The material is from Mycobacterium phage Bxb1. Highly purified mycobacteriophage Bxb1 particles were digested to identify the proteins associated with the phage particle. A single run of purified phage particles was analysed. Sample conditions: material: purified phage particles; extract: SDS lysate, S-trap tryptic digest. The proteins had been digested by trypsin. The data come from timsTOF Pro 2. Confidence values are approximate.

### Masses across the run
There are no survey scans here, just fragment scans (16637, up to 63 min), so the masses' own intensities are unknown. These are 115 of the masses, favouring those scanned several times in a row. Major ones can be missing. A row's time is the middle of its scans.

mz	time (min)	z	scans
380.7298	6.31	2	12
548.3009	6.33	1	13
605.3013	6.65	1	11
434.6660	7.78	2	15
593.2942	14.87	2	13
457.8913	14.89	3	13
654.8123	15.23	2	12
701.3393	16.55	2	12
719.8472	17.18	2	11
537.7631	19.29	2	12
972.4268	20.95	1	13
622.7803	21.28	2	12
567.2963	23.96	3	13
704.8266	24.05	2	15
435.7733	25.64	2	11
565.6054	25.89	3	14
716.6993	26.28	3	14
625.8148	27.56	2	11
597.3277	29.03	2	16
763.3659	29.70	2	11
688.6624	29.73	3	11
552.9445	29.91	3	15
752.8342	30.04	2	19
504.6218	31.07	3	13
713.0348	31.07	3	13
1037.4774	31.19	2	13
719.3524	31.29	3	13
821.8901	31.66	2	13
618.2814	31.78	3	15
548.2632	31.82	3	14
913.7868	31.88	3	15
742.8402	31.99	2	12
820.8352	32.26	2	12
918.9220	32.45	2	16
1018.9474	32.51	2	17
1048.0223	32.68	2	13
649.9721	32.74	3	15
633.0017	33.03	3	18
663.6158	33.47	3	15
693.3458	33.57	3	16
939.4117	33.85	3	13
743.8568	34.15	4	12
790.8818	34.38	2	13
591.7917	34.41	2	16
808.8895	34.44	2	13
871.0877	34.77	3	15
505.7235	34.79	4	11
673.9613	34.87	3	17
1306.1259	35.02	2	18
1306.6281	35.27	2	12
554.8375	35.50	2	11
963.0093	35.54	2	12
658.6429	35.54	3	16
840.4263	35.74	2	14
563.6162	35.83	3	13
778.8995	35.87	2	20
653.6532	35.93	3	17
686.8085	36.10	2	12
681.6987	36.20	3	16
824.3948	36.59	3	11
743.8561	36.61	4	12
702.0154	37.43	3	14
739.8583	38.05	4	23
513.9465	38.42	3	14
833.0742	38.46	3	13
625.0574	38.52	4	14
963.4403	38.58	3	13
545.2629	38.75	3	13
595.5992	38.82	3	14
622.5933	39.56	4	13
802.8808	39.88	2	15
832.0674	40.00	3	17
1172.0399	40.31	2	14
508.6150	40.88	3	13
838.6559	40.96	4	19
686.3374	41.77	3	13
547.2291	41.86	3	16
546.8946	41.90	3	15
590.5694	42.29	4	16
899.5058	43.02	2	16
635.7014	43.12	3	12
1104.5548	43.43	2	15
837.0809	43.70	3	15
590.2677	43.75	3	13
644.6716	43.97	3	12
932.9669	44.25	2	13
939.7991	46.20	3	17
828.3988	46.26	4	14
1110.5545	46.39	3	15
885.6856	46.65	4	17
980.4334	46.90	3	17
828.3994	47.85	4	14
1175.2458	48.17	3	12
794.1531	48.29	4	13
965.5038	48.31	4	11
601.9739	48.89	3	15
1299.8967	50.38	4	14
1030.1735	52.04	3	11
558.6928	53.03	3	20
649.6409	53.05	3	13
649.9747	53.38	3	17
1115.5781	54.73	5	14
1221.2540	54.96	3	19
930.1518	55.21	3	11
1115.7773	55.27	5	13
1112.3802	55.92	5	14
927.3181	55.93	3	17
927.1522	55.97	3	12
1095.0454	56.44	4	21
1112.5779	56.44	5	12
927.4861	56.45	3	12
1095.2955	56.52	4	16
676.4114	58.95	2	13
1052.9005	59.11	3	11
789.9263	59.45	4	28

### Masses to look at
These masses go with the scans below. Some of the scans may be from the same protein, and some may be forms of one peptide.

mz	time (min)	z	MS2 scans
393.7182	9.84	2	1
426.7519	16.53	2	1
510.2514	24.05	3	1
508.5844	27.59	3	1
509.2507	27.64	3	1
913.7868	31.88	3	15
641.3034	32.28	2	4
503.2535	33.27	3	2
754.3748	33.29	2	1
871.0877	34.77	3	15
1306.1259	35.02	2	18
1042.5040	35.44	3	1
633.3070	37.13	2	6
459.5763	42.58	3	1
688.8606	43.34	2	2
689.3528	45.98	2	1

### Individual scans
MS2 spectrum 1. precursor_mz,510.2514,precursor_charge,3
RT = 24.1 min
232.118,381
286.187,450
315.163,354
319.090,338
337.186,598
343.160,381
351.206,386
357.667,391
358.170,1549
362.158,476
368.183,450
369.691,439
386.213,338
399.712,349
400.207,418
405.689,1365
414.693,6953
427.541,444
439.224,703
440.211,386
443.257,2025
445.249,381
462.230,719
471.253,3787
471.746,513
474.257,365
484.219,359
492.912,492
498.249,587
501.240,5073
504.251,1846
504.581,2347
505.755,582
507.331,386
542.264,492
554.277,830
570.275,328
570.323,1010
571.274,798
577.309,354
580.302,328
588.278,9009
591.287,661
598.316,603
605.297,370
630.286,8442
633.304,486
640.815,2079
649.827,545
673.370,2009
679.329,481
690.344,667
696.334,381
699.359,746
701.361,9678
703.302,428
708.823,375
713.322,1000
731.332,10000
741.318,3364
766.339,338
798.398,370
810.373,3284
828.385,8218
Assignments: 343.16 -> GGDI internal, 358.17 -> KGGD internal, 399.71 -> b8²⁺, 405.69 -> y6-H2O²⁺, 414.69 -> y6²⁺, 462.23 -> y7-H2O²⁺, 484.22 -> y3-NH3, 501.24 -> y3, 504.25 -> precursor-H2O³⁺, 504.58 -> precursor-NH3³⁺, 505.76 -> b10-H2O²⁺, 570.28 -> b6-H2O, 588.28 -> b6, 630.29 -> y4, 640.82 -> y11-H2O²⁺, 649.83 -> y11²⁺, 673.37 -> a7, 690.34 -> y12-H2O²⁺, 699.36 -> y12²⁺, 701.36 -> b7, 713.32 -> y5-H2O, 731.33 -> y5, 810.37 -> y6-H2O, 828.39 -> y6
Candidate sequences: {"MVKGGDIPTEYYR": 0.99}
Protein: Portal protein (11, Q9B0B0)

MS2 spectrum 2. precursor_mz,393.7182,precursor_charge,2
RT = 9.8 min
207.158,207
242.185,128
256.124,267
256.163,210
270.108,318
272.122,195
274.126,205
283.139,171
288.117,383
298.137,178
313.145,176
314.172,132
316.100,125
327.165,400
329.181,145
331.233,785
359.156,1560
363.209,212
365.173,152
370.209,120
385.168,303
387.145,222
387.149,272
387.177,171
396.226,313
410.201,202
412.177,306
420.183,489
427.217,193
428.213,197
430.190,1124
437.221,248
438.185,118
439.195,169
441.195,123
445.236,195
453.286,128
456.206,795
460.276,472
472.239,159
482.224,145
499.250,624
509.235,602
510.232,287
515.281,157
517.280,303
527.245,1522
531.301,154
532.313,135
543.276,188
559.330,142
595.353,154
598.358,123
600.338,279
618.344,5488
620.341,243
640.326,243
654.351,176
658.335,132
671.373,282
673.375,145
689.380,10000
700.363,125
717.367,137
Assignments: 242.19 -> y2-H2O, 270.11 -> SAE-H2O internal, 272.12 -> AEA internal, 288.12 -> SAE internal, 314.17 -> EAI internal, 327.17 -> b4, 331.23 -> y3, 359.16 -> ASAE internal, 428.21 -> a5, 456.21 -> b5, 460.28 -> y4, 499.25 -> a6, 509.24 -> b6-H2O, 527.25 -> b6, 600.34 -> y6-H2O, 618.34 -> y6, 640.33 -> b7, 671.37 -> y7-H2O, 689.38 -> y7
Candidate sequences: {"PASAEAIK": 0.99}
Protein: Portal protein (11, Q9B0B0)

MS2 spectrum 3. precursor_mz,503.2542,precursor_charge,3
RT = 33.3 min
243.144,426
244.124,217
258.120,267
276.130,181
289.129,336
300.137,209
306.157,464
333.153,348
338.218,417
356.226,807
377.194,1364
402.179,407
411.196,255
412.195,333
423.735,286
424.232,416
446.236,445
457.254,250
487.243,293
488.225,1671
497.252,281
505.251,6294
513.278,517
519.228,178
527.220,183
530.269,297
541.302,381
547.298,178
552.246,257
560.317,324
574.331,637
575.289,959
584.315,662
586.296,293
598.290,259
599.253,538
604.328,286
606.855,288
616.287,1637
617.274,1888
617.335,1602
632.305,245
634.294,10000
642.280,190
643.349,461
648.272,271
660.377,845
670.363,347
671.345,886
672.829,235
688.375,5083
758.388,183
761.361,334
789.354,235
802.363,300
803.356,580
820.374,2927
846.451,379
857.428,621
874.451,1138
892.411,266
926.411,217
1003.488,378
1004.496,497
Assignments: 243.14 -> b2, 258.12 -> AW internal, 289.13 -> y2-NH3, 306.16 -> y2, 333.15 -> FGGA internal, 338.22 -> b3-H2O, 356.23 -> b3, 377.19 -> y3, 402.18 -> y6-NH3²⁺, 487.24 -> y4-H2O, 488.23 -> y4-NH3, 497.25 -> precursor-H2O³⁺, 505.25 -> y4, 560.32 -> b5, 616.29 -> y5-H2O, 617.27 -> y5-NH3, 617.34 -> b6, 634.29 -> y5, 660.38 -> a7, 670.36 -> b7-H2O, 671.35 -> b7-NH3, 688.38 -> b7, 802.36 -> y6-H2O, 820.37 -> y6, 846.45 -> a8, 857.43 -> b8-NH3, 874.45 -> b8, 1003.49 -> b9
Candidate sequences: {"NKIFGGAWEQAMR": 0.99}
Protein: Portal protein (11, Q9B0B0)

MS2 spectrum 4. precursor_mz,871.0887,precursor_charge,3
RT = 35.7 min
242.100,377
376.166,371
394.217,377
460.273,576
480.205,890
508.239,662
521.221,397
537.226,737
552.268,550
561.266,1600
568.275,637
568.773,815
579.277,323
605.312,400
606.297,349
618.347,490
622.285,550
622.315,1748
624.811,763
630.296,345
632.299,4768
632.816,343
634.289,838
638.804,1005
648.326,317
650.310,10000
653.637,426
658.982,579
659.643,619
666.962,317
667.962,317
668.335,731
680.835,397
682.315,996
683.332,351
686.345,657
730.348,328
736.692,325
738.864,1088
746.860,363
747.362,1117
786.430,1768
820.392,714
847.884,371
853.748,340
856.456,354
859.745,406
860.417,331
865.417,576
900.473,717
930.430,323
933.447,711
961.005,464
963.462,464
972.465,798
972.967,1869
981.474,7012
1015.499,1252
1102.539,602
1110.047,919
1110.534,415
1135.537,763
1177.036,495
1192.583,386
Assignments: 460.27 -> y4, 480.21 -> b5, 537.23 -> b6, 618.35 -> y6, 622.32 -> a7, 630.30 -> y13-NH3²⁺, 632.30 -> b7-H2O, 638.80 -> y13²⁺, 650.31 -> b7, 682.32 -> y14²⁺, 686.35 -> PPQYLS internal, 730.35 -> y15-NH3²⁺, 738.86 -> y15²⁺, 747.36 -> b8, 786.43 -> y8, 820.39 -> y16²⁺, 865.42 -> precursor-NH3³⁺, 900.47 -> y9, 972.47 -> b10, 972.97 -> y19-NH3²⁺, 981.47 -> y19²⁺, 1015.50 -> y10, 1102.54 -> y11, 1110.05 -> y22²⁺, 1135.54 -> b11
Candidate sequences: {"AASYSGLPPQYLSSSSDNPASAEAIK": 0.99}
Protein: Portal protein (11, Q9B0B0)

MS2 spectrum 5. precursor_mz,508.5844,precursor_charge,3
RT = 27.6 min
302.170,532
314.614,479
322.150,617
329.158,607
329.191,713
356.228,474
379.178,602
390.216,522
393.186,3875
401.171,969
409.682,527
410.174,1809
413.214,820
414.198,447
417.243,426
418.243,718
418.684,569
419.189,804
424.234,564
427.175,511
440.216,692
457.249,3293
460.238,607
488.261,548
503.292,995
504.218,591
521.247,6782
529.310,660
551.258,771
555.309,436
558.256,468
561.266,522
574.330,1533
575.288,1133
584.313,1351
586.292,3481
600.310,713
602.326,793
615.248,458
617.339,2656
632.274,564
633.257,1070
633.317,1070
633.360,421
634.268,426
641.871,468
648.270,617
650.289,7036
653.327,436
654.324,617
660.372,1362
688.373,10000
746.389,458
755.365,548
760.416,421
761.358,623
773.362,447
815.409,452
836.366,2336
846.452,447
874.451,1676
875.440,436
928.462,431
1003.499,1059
Compared with scan 3, the neutral mass is about 15.99 Da heavier. The peaks in common include scan 3's b3, b6, b7, b8 and b9. Shifted by that mass: that scan's y2 to 322.15, y3 to 393.19, y4 to 521.25, y5 to 650.29, y6 to 836.37.
Assignments: 322.15 -> y2, 329.19 -> y3-CH4SO, 356.23 -> b3, 393.19 -> y3, 409.68 -> y6-H2O²⁺, 410.17 -> y6-NH3²⁺, 418.68 -> y6²⁺, 457.25 -> y4-CH4SO, 503.29 -> b4, 504.22 -> y4-NH3, 521.25 -> y4, 586.29 -> y5-CH4SO, 600.31 -> b6-NH3, 617.34 -> b6, 632.27 -> y5-H2O, 633.26 -> y5-NH3, 650.29 -> y5, 688.37 -> b7, 836.37 -> y6, 846.45 -> a8, 874.45 -> b8, 1003.50 -> b9
Candidate sequences: {"NKIFGGAWEQAM(+15.99)R": 0.99}
Protein: Portal protein (11, Q9B0B0)

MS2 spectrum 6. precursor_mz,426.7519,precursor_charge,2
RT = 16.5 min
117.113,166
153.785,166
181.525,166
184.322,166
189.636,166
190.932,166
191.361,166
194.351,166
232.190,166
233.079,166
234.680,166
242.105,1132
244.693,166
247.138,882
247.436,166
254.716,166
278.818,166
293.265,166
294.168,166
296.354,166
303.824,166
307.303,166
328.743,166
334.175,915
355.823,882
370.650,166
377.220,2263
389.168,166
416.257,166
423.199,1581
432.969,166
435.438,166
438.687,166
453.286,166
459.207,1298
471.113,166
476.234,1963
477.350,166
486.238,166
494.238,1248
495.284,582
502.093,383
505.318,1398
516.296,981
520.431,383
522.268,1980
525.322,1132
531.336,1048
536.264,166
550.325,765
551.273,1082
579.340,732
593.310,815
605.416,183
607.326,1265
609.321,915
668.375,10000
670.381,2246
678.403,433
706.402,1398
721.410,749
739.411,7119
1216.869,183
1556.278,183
Assignments: 377.22 -> y3, 494.24 -> AYKM internal, 505.32 -> y4, 607.33 -> b5, 668.38 -> y5, 678.40 -> a6, 706.40 -> b6, 739.41 -> y6
Candidate sequences: {"LAYKMVK": 0.99}
Protein: Portal protein (11, Q9B0B0)

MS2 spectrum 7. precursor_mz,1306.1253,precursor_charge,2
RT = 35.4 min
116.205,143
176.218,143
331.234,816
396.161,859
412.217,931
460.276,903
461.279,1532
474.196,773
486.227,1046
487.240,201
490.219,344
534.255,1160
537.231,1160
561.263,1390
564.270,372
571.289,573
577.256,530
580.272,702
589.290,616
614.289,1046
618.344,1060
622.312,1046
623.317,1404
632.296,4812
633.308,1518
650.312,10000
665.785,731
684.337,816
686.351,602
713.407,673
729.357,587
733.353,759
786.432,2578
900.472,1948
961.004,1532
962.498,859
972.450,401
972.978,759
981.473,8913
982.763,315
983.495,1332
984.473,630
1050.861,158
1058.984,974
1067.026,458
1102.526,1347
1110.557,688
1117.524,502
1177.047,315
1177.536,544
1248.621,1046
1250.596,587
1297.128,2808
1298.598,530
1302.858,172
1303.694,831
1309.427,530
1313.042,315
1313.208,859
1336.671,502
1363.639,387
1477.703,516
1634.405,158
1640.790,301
The same neutral mass as scan 4, in a different charge state and at about the same time. The peaks in common include that scan's b6, b7, y4, y6, y8, y9, y11 and y19²⁺.
Assignments: 331.23 -> y3, 460.28 -> y4, 537.23 -> b6, 618.34 -> y6, 632.30 -> b7-H2O, 650.31 -> b7, 686.35 -> PPQYLS internal, 729.36 -> b8-H2O, 786.43 -> y8, 900.47 -> y9, 981.47 -> y19²⁺, 1102.53 -> y11, 1117.52 -> b11-H2O, 1248.62 -> b12, 1297.13 -> precursor-H2O²⁺, 1363.64 -> y14
Candidate sequences: {"AASYSGLPPQYLSSSSDNPASAEAIK": 0.90}
Protein: Portal protein (11, Q9B0B0)

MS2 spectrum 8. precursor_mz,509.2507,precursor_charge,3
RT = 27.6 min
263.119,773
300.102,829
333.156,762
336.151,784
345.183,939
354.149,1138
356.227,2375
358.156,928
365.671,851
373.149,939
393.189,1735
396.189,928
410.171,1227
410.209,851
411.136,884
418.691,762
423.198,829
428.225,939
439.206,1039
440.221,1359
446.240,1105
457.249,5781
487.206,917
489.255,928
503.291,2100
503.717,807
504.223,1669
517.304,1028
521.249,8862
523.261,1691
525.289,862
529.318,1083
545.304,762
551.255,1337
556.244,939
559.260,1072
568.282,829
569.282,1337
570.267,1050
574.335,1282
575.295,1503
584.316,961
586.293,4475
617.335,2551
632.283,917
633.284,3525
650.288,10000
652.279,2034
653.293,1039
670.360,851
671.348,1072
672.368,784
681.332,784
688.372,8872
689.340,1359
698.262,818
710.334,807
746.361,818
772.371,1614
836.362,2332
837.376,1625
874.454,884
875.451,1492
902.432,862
Assignments: 333.16 -> FGGA internal, 356.23 -> b3, 393.19 -> y3, 410.17 -> y6-NH3²⁺, 418.69 -> y6²⁺, 457.25 -> y4-CH4SO, 503.29 -> b4, 504.22 -> y4-NH3, 521.25 -> y4, 586.29 -> y5-CH4SO, 617.34 -> b6, 632.28 -> y5-H2O, 633.28 -> y5-H2O iso1, 650.29 -> y5, 670.36 -> b7-H2O, 671.35 -> b7-NH3, 688.37 -> b7, 772.37 -> y6-CH4SO, 836.36 -> y6, 874.45 -> b8, 875.45 -> b8 iso1
Candidate sequences: {"NKIFGGAWEQAM(+15.99)R via the M+2 peak": 0.99}
Protein: Portal protein (11, Q9B0B0)

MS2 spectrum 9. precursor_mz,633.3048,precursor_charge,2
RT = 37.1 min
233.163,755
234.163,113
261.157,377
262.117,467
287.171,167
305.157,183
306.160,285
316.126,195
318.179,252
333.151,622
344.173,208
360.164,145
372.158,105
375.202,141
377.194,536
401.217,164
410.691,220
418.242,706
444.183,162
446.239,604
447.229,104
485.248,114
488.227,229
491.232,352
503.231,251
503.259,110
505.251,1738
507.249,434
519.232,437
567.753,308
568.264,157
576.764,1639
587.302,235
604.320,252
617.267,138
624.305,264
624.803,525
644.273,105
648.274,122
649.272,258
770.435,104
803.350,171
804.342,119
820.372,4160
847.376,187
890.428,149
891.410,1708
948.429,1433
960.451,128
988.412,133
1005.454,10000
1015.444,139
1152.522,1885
Compared with scan 3, this peptide measures about 242.15 Da lighter. The peaks in common include that scan's y2, y3, y4 and y6. Shifted by that mass: scan 3's b5 to 318.18 (b3 here), b7 to 446.24 (b5 here).
Assignments: 233.16 -> a2, 261.16 -> b2, 262.12 -> FGG internal, 306.16 -> y2, 316.13 -> WE internal, 318.18 -> b3, 333.15 -> FGGA internal, 360.16 -> y3-NH3, 375.20 -> b4, 377.19 -> y3, 410.69 -> y6²⁺, 418.24 -> a5, 444.18 -> WEQ internal, 446.24 -> b5, 488.23 -> y4-NH3, 503.23 -> y9²⁺, 505.25 -> y4, 567.75 -> y10-H2O²⁺, 576.76 -> y10²⁺, 617.27 -> y5-NH3, 624.31 -> precursor-H2O²⁺, 803.35 -> y6-NH3, 820.37 -> y6, 891.41 -> y7, 948.43 -> y8, 960.45 -> b9, 988.41 -> y9-NH3, 1005.45 -> y9, 1152.52 -> y10
Candidate sequences: {"IFGGAWEQAMR": 0.99}
Protein: Portal protein (11, Q9B0B0)

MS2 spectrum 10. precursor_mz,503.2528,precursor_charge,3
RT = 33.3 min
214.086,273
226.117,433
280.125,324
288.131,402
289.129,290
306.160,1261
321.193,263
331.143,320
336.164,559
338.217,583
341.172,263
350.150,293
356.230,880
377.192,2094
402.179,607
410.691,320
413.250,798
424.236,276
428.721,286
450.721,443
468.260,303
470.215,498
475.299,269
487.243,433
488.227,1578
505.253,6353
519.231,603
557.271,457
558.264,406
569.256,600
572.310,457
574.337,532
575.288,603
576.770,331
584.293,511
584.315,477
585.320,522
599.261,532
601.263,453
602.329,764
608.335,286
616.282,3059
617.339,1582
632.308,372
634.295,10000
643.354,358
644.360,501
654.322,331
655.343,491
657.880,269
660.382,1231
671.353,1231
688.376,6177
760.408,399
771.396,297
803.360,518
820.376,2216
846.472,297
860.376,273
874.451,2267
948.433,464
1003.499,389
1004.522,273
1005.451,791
Same precursor as scan 3 and at about the same time. The peaks in common include scan 3's b7, b8, b9, y2, y3, y4, y5 and y6.
Assignments: 226.12 -> b2-NH3, 289.13 -> y2-NH3, 306.16 -> y2, 331.14 -> QAM internal, 338.22 -> b3-H2O, 356.23 -> b3, 377.19 -> y3, 402.18 -> y6-NH3²⁺, 410.69 -> y6²⁺, 428.72 -> b8-H2O²⁺, 487.24 -> y4-H2O, 488.23 -> y4-NH3, 505.25 -> y4, 557.27 -> b10-H2O²⁺, 576.77 -> y10²⁺, 616.28 -> y5-H2O, 617.34 -> b6, 634.30 -> y5, 660.38 -> a7, 671.35 -> b7-NH3, 688.38 -> b7, 820.38 -> y6, 874.45 -> b8, 948.43 -> y8, 1003.50 -> b9, 1005.45 -> y9
Candidate sequences: {"NKIFGGAWEQAMR": 0.99}
Protein: Portal protein (11, Q9B0B0)

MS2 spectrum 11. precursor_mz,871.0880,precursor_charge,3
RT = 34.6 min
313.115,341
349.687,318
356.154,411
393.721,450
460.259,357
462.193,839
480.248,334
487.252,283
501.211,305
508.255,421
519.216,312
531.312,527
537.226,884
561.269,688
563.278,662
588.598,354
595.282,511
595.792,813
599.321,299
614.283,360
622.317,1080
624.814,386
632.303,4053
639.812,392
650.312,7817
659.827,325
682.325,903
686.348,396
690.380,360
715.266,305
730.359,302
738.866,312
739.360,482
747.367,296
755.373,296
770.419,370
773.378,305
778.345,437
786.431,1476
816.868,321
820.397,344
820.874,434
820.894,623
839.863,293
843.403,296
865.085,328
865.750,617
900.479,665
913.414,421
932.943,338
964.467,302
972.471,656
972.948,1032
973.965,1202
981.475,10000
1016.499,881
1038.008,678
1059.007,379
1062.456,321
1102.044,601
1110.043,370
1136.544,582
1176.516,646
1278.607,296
Same precursor as scan 4. Recurring here: scan 4's b10, y8, y9, y14²⁺, y15²⁺, y16²⁺, y19²⁺ and y22²⁺.
Assignments: 393.72 -> y8²⁺, 462.19 -> b5-H2O, 508.26 -> y10²⁺, 519.22 -> b6-H2O, 531.31 -> y5, 537.23 -> b6, 595.28 -> y12²⁺, 599.32 -> PPQYL internal, 622.32 -> a7, 632.30 -> b7-H2O, 650.31 -> b7, 682.33 -> y14²⁺, 686.35 -> PPQYLS internal, 730.36 -> y15-NH3²⁺, 738.87 -> y15²⁺, 747.37 -> b8, 786.43 -> y8, 820.40 -> y16²⁺, 820.89 -> y16²⁺ iso1, 865.09 -> precursor-H2O³⁺, 900.48 -> y9, 932.94 -> y18²⁺, 972.47 -> b10, 972.95 -> y19-NH3²⁺, 981.48 -> y19²⁺, 1038.01 -> y20²⁺, 1110.04 -> y22²⁺
Candidate sequences: {"AASYSGLPPQYLSSSSDNPASAEAIK": 0.90}
Protein: Portal protein (11, Q9B0B0)

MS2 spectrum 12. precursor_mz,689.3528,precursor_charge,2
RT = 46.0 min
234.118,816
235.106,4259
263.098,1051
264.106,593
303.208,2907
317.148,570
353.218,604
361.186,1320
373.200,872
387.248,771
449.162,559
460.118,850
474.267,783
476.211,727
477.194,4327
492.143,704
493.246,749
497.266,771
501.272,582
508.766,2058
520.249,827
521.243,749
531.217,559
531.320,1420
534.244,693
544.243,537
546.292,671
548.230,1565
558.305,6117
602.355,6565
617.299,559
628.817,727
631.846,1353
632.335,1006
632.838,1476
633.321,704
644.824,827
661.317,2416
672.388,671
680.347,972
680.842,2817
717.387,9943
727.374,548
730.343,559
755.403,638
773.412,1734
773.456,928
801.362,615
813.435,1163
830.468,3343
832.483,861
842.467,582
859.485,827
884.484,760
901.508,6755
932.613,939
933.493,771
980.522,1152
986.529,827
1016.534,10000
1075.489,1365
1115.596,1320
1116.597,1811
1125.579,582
Assignments: 235.11 -> a2, 263.10 -> b2, 303.21 -> y2, 477.19 -> b4, 508.77 -> y9²⁺, 531.22 -> b5-NH3, 531.32 -> y4, 548.23 -> b5, 558.31 -> y10²⁺, 602.36 -> y5, 631.85 -> y11²⁺, 633.32 -> a6, 661.32 -> b6, 680.35 -> precursor-H2O²⁺, 680.84 -> precursor-NH3²⁺, 717.39 -> y6, 813.44 -> y7-NH3, 830.47 -> y7, 884.48 -> y8-NH3, 901.51 -> y8, 1016.53 -> y9, 1075.49 -> b10, 1115.60 -> y10, 1116.60 -> y10 iso1
Candidate sequences: {"N(+0.98)FVDALDALDRK": 0.98}
Protein: Portal protein (11, Q9B0B0)

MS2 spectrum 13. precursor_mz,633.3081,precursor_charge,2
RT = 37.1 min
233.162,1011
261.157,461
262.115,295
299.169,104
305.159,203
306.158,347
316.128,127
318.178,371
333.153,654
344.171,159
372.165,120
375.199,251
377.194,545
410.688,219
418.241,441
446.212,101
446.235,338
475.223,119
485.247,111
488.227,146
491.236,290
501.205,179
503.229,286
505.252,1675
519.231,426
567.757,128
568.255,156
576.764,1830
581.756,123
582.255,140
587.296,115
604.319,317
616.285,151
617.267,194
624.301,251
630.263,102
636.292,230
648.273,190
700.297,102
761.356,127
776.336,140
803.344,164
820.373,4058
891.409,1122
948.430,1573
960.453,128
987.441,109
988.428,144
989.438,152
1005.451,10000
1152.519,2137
The same precursor as scan 9 and at about the same time. The peaks in common include that scan's y6, y6²⁺, y7, y8, y9, y9²⁺, y10 and y10²⁺.
Assignments: 233.16 -> a2, 261.16 -> b2, 262.12 -> FGG internal, 306.16 -> y2, 316.13 -> WE internal, 318.18 -> b3, 333.15 -> FGGA internal, 372.17 -> GGAW internal, 375.20 -> b4, 377.19 -> y3, 410.69 -> y6²⁺, 418.24 -> a5, 446.21 -> y7²⁺, 446.24 -> b5, 488.23 -> y4-NH3, 503.23 -> y9²⁺, 505.25 -> y4, 567.76 -> y10-H2O²⁺, 568.26 -> y10-NH3²⁺, 576.76 -> y10²⁺, 616.29 -> y5-H2O, 617.27 -> y5-NH3, 624.30 -> precursor-H2O²⁺, 761.36 -> b7, 803.34 -> y6-NH3, 820.37 -> y6, 891.41 -> y7, 948.43 -> y8, 960.45 -> b9, 987.44 -> y9-H2O, 988.43 -> y9-NH3, 989.44 -> y9-NH3 iso1, 1005.45 -> y9, 1152.52 -> y10
Candidate sequences: {"IFGGAWEQAMR": 0.99}
Protein: Portal protein (11, Q9B0B0)

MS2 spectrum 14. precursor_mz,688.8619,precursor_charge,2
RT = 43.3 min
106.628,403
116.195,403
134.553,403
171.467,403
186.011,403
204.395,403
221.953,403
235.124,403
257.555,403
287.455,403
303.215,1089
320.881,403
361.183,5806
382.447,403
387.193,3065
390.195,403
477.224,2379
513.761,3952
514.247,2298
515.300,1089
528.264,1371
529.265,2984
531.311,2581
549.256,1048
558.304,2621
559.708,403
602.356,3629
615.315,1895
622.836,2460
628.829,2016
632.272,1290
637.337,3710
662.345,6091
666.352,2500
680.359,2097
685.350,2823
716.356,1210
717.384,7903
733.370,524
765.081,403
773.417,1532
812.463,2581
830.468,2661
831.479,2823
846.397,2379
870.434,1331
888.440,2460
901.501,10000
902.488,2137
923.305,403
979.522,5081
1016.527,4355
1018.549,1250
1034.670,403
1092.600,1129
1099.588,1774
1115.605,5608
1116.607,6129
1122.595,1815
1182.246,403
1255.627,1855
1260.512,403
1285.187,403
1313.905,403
Against scan 12, the neutral mass is about 0.98 Da lighter. The peaks in common include that scan's y4, y5, y6, y7, y8, y9, y10 and y10²⁺.
Assignments: 303.22 -> y2, 361.18 -> b3, 531.31 -> y4, 558.30 -> y10²⁺, 602.36 -> y5, 622.84 -> y11-H2O²⁺, 717.38 -> y6, 812.46 -> y7-H2O, 830.47 -> y7, 846.40 -> b8, 901.50 -> y8, 1016.53 -> y9, 1115.61 -> y10, 1116.61 -> y10 iso1
Candidate sequences: {"NFVDALDALDRK": 0.99}
Protein: Portal protein (11, Q9B0B0)

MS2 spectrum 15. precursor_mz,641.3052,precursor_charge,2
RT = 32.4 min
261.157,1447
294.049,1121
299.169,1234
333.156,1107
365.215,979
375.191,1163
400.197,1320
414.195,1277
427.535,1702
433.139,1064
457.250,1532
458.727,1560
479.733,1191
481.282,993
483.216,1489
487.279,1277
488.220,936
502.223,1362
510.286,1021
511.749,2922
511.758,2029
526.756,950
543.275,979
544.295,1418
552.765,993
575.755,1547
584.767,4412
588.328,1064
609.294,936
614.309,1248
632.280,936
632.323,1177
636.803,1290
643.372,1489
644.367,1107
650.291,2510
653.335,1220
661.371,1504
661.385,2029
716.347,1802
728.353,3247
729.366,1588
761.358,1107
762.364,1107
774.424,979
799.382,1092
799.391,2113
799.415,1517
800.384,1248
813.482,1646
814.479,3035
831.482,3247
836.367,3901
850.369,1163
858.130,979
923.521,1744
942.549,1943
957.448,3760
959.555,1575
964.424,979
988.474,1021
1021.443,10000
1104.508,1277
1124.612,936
Against scan 13, the neutral mass is about 15.99 Da heavier. Recurring here: that scan's b2 and b7. Moved by the same mass, divided by the ion's charge: that scan's y6 to 836.37, y8 to 964.42, y9 to 1021.44, y10²⁺ to 584.77.
Assignments: 261.16 -> b2, 333.16 -> FGGA internal, 457.25 -> y4-CH4SO, 502.22 -> y9-H2O²⁺, 552.77 -> y10-CH4SO²⁺, 575.76 -> y10-H2O²⁺, 584.77 -> y10²⁺, 614.31 -> b6-H2O, 632.28 -> y5-H2O, 632.32 -> b6, 650.29 -> y5, 761.36 -> b7, 836.37 -> y6, 957.45 -> y9-CH4SO, 964.42 -> y8, 1021.44 -> y9
Candidate sequences: {"IFGGAWEQAM(+15.99)R": 0.99}
Protein: Portal protein (11, Q9B0B0)

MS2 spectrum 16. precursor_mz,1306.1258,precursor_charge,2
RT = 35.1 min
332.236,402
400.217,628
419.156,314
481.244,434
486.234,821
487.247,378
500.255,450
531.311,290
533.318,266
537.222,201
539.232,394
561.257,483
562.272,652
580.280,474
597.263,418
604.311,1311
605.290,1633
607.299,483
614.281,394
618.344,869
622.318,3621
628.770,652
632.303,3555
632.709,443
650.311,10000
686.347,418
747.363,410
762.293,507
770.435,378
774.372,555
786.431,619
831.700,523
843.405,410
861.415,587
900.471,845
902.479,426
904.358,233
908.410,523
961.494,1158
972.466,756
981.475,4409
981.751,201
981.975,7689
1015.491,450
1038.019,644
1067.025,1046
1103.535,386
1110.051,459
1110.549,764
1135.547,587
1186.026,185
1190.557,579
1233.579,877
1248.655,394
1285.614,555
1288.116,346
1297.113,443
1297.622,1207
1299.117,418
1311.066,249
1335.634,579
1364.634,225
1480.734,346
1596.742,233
The same precursor as scan 7 and at about the same time. Recurring here: that scan's b6, b7, y6, y8, y9 and y19²⁺.
Assignments: 486.23 -> PPQY internal, 531.31 -> y5, 537.22 -> b6, 618.34 -> y6, 622.32 -> a7, 632.30 -> b7-H2O, 650.31 -> b7, 686.35 -> PPQYLS internal, 747.36 -> b8, 786.43 -> y8, 900.47 -> y9, 972.47 -> b10, 981.48 -> y19²⁺, 981.98 -> y19²⁺ iso1, 1015.49 -> y10, 1038.02 -> y20²⁺, 1110.05 -> y22²⁺, 1110.55 -> y22²⁺ iso1, 1135.55 -> b11, 1297.11 -> precursor-H2O²⁺, 1297.62 -> precursor-NH3²⁺, 1335.63 -> b13, 1596.74 -> b16
Candidate sequences: {"AASYSGLPPQYLSSSSDNPASAEAIK": 0.90}
Protein: Portal protein (11, Q9B0B0)

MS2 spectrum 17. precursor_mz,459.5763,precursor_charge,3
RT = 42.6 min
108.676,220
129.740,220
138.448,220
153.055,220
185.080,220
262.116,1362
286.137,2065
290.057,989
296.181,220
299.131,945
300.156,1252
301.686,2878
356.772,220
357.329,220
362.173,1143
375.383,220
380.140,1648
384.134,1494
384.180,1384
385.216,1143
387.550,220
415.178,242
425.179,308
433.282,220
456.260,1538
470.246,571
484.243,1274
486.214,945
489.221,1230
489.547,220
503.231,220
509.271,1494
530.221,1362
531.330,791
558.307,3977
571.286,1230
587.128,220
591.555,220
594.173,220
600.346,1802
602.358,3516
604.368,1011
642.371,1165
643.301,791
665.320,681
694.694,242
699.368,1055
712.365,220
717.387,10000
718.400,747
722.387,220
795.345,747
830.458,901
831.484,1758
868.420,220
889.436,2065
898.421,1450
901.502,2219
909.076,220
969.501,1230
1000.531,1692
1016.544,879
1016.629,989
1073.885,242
The same neutral mass as scan 14, at another charge. Recurring here: that scan's y5, y6, y7, y8, y9 and y10²⁺.
Assignments: 262.12 -> b2, 286.14 -> VDA internal, 300.16 -> DAL internal, 301.69 -> y5²⁺, 385.22 -> LDR internal, 530.22 -> b5-NH3, 531.33 -> y4, 558.31 -> y10²⁺, 602.36 -> y5, 643.30 -> b6-NH3, 699.37 -> y6-H2O, 717.39 -> y6, 830.46 -> y7, 901.50 -> y8, 1016.54 -> y9
Candidate sequences: {"NFVDALDALDRK": 0.99}
Protein: Portal protein (11, Q9B0B0)

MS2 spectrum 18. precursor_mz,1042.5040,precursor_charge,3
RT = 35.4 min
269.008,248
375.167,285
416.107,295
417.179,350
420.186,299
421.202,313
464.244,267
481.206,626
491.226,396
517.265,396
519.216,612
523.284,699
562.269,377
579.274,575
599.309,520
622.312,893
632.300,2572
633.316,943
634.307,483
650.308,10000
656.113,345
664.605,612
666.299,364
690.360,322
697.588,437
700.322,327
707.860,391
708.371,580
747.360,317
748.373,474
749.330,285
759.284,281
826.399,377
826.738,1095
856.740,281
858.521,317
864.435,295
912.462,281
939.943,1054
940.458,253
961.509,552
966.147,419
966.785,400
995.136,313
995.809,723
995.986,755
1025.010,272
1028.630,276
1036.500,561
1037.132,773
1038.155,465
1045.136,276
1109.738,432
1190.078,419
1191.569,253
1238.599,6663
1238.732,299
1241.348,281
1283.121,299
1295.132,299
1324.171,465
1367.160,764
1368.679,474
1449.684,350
Relative to scan 4, this peptide measures about 514.25 Da heavier. Recurring here: scan 4's b7 and b8. Shifted by that mass, divided by the ion's charge: scan 4's y15²⁺ to 995.99 (y20²⁺ here), y19²⁺ to 1238.60 (y24²⁺ here), y22²⁺ to 1367.16 (y27²⁺ here).
Assignments: 375.17 -> b4-H2O, 421.20 -> YSGL internal, 519.22 -> b6-H2O, 523.28 -> y10²⁺, 622.31 -> a7, 632.30 -> b7-H2O, 650.31 -> b7, 707.86 -> y14²⁺, 747.36 -> b8, 826.40 -> b9-H2O, 995.14 -> y29³⁺, 995.99 -> y20²⁺, 1036.50 -> precursor-H2O³⁺, 1190.08 -> y23²⁺, 1238.60 -> y24²⁺, 1295.13 -> y25²⁺, 1367.16 -> y27²⁺
Candidate sequences: {"AASYSGLPPQYLSSSSDNPASAEAIKAAESR": 0.60}
Protein: Portal protein (11, Q9B0B0), if the peptide is right

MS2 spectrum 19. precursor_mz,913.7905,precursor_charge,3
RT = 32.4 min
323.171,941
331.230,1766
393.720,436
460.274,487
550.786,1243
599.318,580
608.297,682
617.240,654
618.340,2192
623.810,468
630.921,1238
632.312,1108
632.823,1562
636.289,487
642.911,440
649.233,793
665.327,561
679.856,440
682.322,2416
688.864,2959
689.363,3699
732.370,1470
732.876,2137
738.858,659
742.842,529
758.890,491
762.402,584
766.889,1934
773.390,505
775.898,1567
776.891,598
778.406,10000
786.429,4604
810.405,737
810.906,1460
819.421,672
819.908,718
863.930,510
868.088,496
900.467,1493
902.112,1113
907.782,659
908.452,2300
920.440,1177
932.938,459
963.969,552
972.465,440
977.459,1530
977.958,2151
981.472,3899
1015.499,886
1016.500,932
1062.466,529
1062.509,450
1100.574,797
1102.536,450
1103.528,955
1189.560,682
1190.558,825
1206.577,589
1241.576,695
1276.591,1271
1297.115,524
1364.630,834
Against scan 4, this peptide measures about 128.11 Da heavier. The peaks in common include scan 4's y6, y8, y9, y10, y11, y14²⁺, y15²⁺ and y19²⁺. Shifted by that mass: that scan's b5 to 608.30 (b6 here), b6 to 665.33 (b7 here), b7 to 778.41 (b8 here), b10 to 1100.57 (b11 here).
Assignments: 323.17 -> PPQ internal, 331.23 -> y3, 393.72 -> y8²⁺, 460.27 -> y4, 550.79 -> b11²⁺, 599.32 -> PPQYL internal, 608.30 -> b6, 618.34 -> y6, 623.81 -> b12-NH3²⁺, 632.31 -> b12²⁺, 665.33 -> b7, 679.86 -> b13-H2O²⁺, 682.32 -> y14²⁺, 688.86 -> b13²⁺, 689.36 -> b13²⁺ iso1, 732.37 -> b14²⁺, 732.88 -> b14²⁺ iso1, 738.86 -> y15²⁺, 766.89 -> b15-H2O²⁺, 775.90 -> b15²⁺, 778.41 -> b8, 786.43 -> y8, 810.41 -> b16-H2O²⁺, 810.91 -> b16-NH3²⁺, 819.42 -> b16²⁺, 900.47 -> y9, 907.78 -> precursor-H2O³⁺, 920.44 -> b18²⁺, 932.94 -> y18²⁺, 972.47 -> y19-H2O²⁺, 977.46 -> b19²⁺, 977.96 -> b19²⁺ iso1, 981.47 -> y19²⁺, 1015.50 -> y10, 1016.50 -> y10 iso1, 1100.57 -> b11, 1102.54 -> y11, 1189.56 -> y12, 1190.56 -> y12 iso1, 1276.59 -> y13, 1297.12 -> b26²⁺
Candidate sequences: {"KAASYSGLPPQYLSSSSDNPASAEAIK": 0.99}
Protein: Portal protein (11, Q9B0B0)

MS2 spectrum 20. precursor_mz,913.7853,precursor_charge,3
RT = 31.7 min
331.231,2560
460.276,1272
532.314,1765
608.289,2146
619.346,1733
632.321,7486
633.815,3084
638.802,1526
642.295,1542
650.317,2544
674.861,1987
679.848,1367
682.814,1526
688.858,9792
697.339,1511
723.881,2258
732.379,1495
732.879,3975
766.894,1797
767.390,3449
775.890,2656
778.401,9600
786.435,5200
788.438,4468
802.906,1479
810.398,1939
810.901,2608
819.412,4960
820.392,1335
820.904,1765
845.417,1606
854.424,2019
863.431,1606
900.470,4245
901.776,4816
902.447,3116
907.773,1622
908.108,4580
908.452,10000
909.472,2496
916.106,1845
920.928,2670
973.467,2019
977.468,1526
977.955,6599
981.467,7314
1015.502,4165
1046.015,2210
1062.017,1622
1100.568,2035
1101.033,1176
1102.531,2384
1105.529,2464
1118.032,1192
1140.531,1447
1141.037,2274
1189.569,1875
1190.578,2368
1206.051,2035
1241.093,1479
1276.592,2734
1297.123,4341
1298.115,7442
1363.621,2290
The same precursor as scan 19. Shared peaks include that scan's y4, y8, y9, y10, y11, y12, y13 and y19²⁺.
Assignments: 331.23 -> y3, 460.28 -> y4, 632.32 -> b12²⁺, 638.80 -> y13²⁺, 679.85 -> b13-H2O²⁺, 688.86 -> b13²⁺, 732.38 -> b14²⁺, 766.89 -> b15-H2O²⁺, 767.39 -> b15-NH3²⁺, 775.89 -> b15²⁺, 778.40 -> b8, 786.44 -> y8, 810.40 -> b16-H2O²⁺, 810.90 -> b16-NH3²⁺, 819.41 -> b16²⁺, 820.39 -> y16²⁺, 854.42 -> b17-NH3²⁺, 900.47 -> y9, 907.77 -> precursor-H2O³⁺, 908.11 -> precursor-NH3³⁺, 977.47 -> b19²⁺, 981.47 -> y19²⁺, 1015.50 -> y10, 1100.57 -> b11, 1101.03 -> y22-H2O²⁺, 1102.53 -> y11, 1140.53 -> b23²⁺, 1141.04 -> b23²⁺ iso1, 1189.57 -> y12, 1190.58 -> y12 iso1, 1276.59 -> y13, 1297.12 -> b26²⁺, 1363.62 -> y14
Candidate sequences: {"KAASYSGLPPQYLSSSSDNPASAEAIK": 0.99}
Protein: Portal protein (11, Q9B0B0)

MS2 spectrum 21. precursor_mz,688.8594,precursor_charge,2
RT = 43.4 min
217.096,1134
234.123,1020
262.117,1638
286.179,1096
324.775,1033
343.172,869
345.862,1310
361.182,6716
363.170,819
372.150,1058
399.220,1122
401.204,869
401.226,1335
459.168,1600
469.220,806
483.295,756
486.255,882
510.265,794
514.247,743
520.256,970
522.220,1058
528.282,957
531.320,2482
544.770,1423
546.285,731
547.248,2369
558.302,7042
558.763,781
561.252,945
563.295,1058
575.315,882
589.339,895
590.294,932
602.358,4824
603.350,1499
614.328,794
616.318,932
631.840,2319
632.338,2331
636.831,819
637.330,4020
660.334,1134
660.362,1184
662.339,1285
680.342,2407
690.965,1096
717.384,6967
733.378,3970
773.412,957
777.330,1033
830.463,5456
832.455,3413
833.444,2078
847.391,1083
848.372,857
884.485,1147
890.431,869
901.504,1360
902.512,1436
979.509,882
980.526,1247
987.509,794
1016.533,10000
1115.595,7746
The same neutral mass as scan 17, at another charge. Shared peaks include that scan's b2, y4, y5, y6, y7, y8, y9 and y10²⁺.
Assignments: 234.12 -> a2, 262.12 -> b2, 343.17 -> b3-H2O, 361.18 -> b3, 399.22 -> VDAL internal, 401.20 -> y3-NH3, 531.32 -> y4, 547.25 -> b5, 558.30 -> y10²⁺, 602.36 -> y5, 631.84 -> y11²⁺, 632.34 -> a6, 660.33 -> b6, 680.34 -> precursor-NH3²⁺, 717.38 -> y6, 830.46 -> y7, 884.49 -> y8-NH3, 901.50 -> y8, 902.51 -> y8 iso1, 1016.53 -> y9, 1115.60 -> y10
Candidate sequences: {"NFVDALDALDRK": 0.99}
Protein: Portal protein (11, Q9B0B0)
Probably mixed in: IATIFVASAETVR, 2+, precursor 689.39. Ions: 575.32 -> y5, 662.34 -> y6, 733.38 -> y7, 979.51 -> y9

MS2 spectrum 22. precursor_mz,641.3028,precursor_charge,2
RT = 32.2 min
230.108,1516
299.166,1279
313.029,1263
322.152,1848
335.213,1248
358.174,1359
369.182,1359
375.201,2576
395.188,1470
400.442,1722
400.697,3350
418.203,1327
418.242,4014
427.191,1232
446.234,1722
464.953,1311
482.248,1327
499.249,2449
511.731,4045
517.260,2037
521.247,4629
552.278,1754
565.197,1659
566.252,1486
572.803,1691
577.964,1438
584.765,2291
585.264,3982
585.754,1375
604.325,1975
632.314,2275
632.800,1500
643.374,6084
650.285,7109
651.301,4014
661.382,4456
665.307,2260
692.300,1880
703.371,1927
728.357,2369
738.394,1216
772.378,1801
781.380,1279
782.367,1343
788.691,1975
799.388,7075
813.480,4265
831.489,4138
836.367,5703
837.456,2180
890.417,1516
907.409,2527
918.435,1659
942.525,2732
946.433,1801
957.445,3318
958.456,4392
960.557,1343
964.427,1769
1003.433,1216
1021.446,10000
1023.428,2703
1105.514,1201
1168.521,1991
The same precursor as scan 15 and at about the same time. Recurring here: scan 15's b6, y5, y6, y8, y9 and y10²⁺.
Assignments: 322.15 -> y2, 375.20 -> b4, 418.24 -> a5, 446.23 -> b5, 521.25 -> y4, 584.77 -> y10²⁺, 632.31 -> b6, 632.80 -> precursor-NH3²⁺, 650.29 -> y5, 836.37 -> y6, 907.41 -> y7, 957.45 -> y9-CH4SO, 964.43 -> y8, 1003.43 -> y9-H2O, 1021.45 -> y9, 1168.52 -> y10
Candidate sequences: {"IFGGAWEQAM(+15.99)R": 0.99}
Protein: Portal protein (11, Q9B0B0)
Probably mixed in: TQSISPNAYQGLGVSGLTK, 3+, precursor 641.00. Ions: 517.26 -> b5, 661.38 -> y7, 728.36 -> b7, 799.39 -> b8, 831.49 -> y9

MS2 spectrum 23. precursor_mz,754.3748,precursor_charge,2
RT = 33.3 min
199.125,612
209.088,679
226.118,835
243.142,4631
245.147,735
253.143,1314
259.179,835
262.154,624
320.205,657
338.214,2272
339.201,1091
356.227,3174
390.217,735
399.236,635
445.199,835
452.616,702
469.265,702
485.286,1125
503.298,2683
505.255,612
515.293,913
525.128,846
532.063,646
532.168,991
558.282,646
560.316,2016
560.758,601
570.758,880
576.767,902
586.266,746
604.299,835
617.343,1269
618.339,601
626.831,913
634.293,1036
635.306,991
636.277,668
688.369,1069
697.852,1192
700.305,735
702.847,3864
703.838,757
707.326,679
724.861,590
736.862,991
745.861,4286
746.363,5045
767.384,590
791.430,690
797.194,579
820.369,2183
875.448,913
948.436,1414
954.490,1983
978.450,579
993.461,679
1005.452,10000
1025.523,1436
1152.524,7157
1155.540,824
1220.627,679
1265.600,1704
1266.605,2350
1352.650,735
The same neutral mass as scan 10, at another charge and at about the same time. Recurring here: that scan's b6, b7, y4, y5, y6, y8, y9 and y10²⁺.
Assignments: 226.12 -> b2-NH3, 243.14 -> b2, 338.21 -> b3-H2O, 339.20 -> b3-NH3, 356.23 -> b3, 485.29 -> b4-H2O, 503.30 -> b4, 505.26 -> y4, 560.32 -> b5, 576.77 -> y10²⁺, 617.34 -> b6, 634.29 -> y5, 688.37 -> b7, 745.86 -> precursor-NH3²⁺, 746.36 -> precursor-NH3²⁺ iso1, 820.37 -> y6, 948.44 -> y8, 1005.45 -> y9, 1152.52 -> y10, 1265.60 -> y11, 1266.61 -> y11 iso1
Candidate sequences: {"NKIFGGAWEQAMR": 0.99}
Protein: Portal protein (11, Q9B0B0)

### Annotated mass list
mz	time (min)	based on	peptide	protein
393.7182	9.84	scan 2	PASAEAIK	Portal protein (Q9B0B0)
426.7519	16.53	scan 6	LAYKMVK	Portal protein (Q9B0B0)
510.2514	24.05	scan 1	MVKGGDIPTEYYR	Portal protein (Q9B0B0)
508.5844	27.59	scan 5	NKIFGGAWEQAM(+15.99)R	Portal protein (Q9B0B0)
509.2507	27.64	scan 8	NKIFGGAWEQAM(+15.99)R via the M+2 peak	Portal protein (Q9B0B0)
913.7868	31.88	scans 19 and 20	KAASYSGLPPQYLSSSSDNPASAEAIK	Portal protein (Q9B0B0)
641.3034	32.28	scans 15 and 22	IFGGAWEQAM(+15.99)R	Portal protein (Q9B0B0)
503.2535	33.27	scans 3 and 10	NKIFGGAWEQAMR	Portal protein (Q9B0B0)
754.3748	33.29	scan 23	NKIFGGAWEQAMR	Portal protein (Q9B0B0)
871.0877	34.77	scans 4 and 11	AASYSGLPPQYLSSSSDNPASAEAIK	Portal protein (Q9B0B0)
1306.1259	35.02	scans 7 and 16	AASYSGLPPQYLSSSSDNPASAEAIK	Portal protein (Q9B0B0)
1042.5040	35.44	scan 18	AASYSGLPPQYLSSSSDNPASAEAIKAAESR (uncertain)	Portal protein (Q9B0B0), if the peptide is right
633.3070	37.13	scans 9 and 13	IFGGAWEQAMR	Portal protein (Q9B0B0)
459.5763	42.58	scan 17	NFVDALDALDRK	Portal protein (Q9B0B0)
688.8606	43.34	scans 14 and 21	NFVDALDALDRK	Portal protein (Q9B0B0)
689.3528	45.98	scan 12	N(+0.98)FVDALDALDRK	Portal protein (Q9B0B0)

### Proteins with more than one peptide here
- Scans 1, 2, 3, 4, 5, 6, 7, 8, 9, 10, 11, 12, 13, 14, 15, 16, 17, 19, 20, 21, 22 and 23: 8 peptides of Portal protein (11, Q9B0B0). These scans cover residues 314-351 and 365-394 of its 488 residues. Scan 18 may belong here too.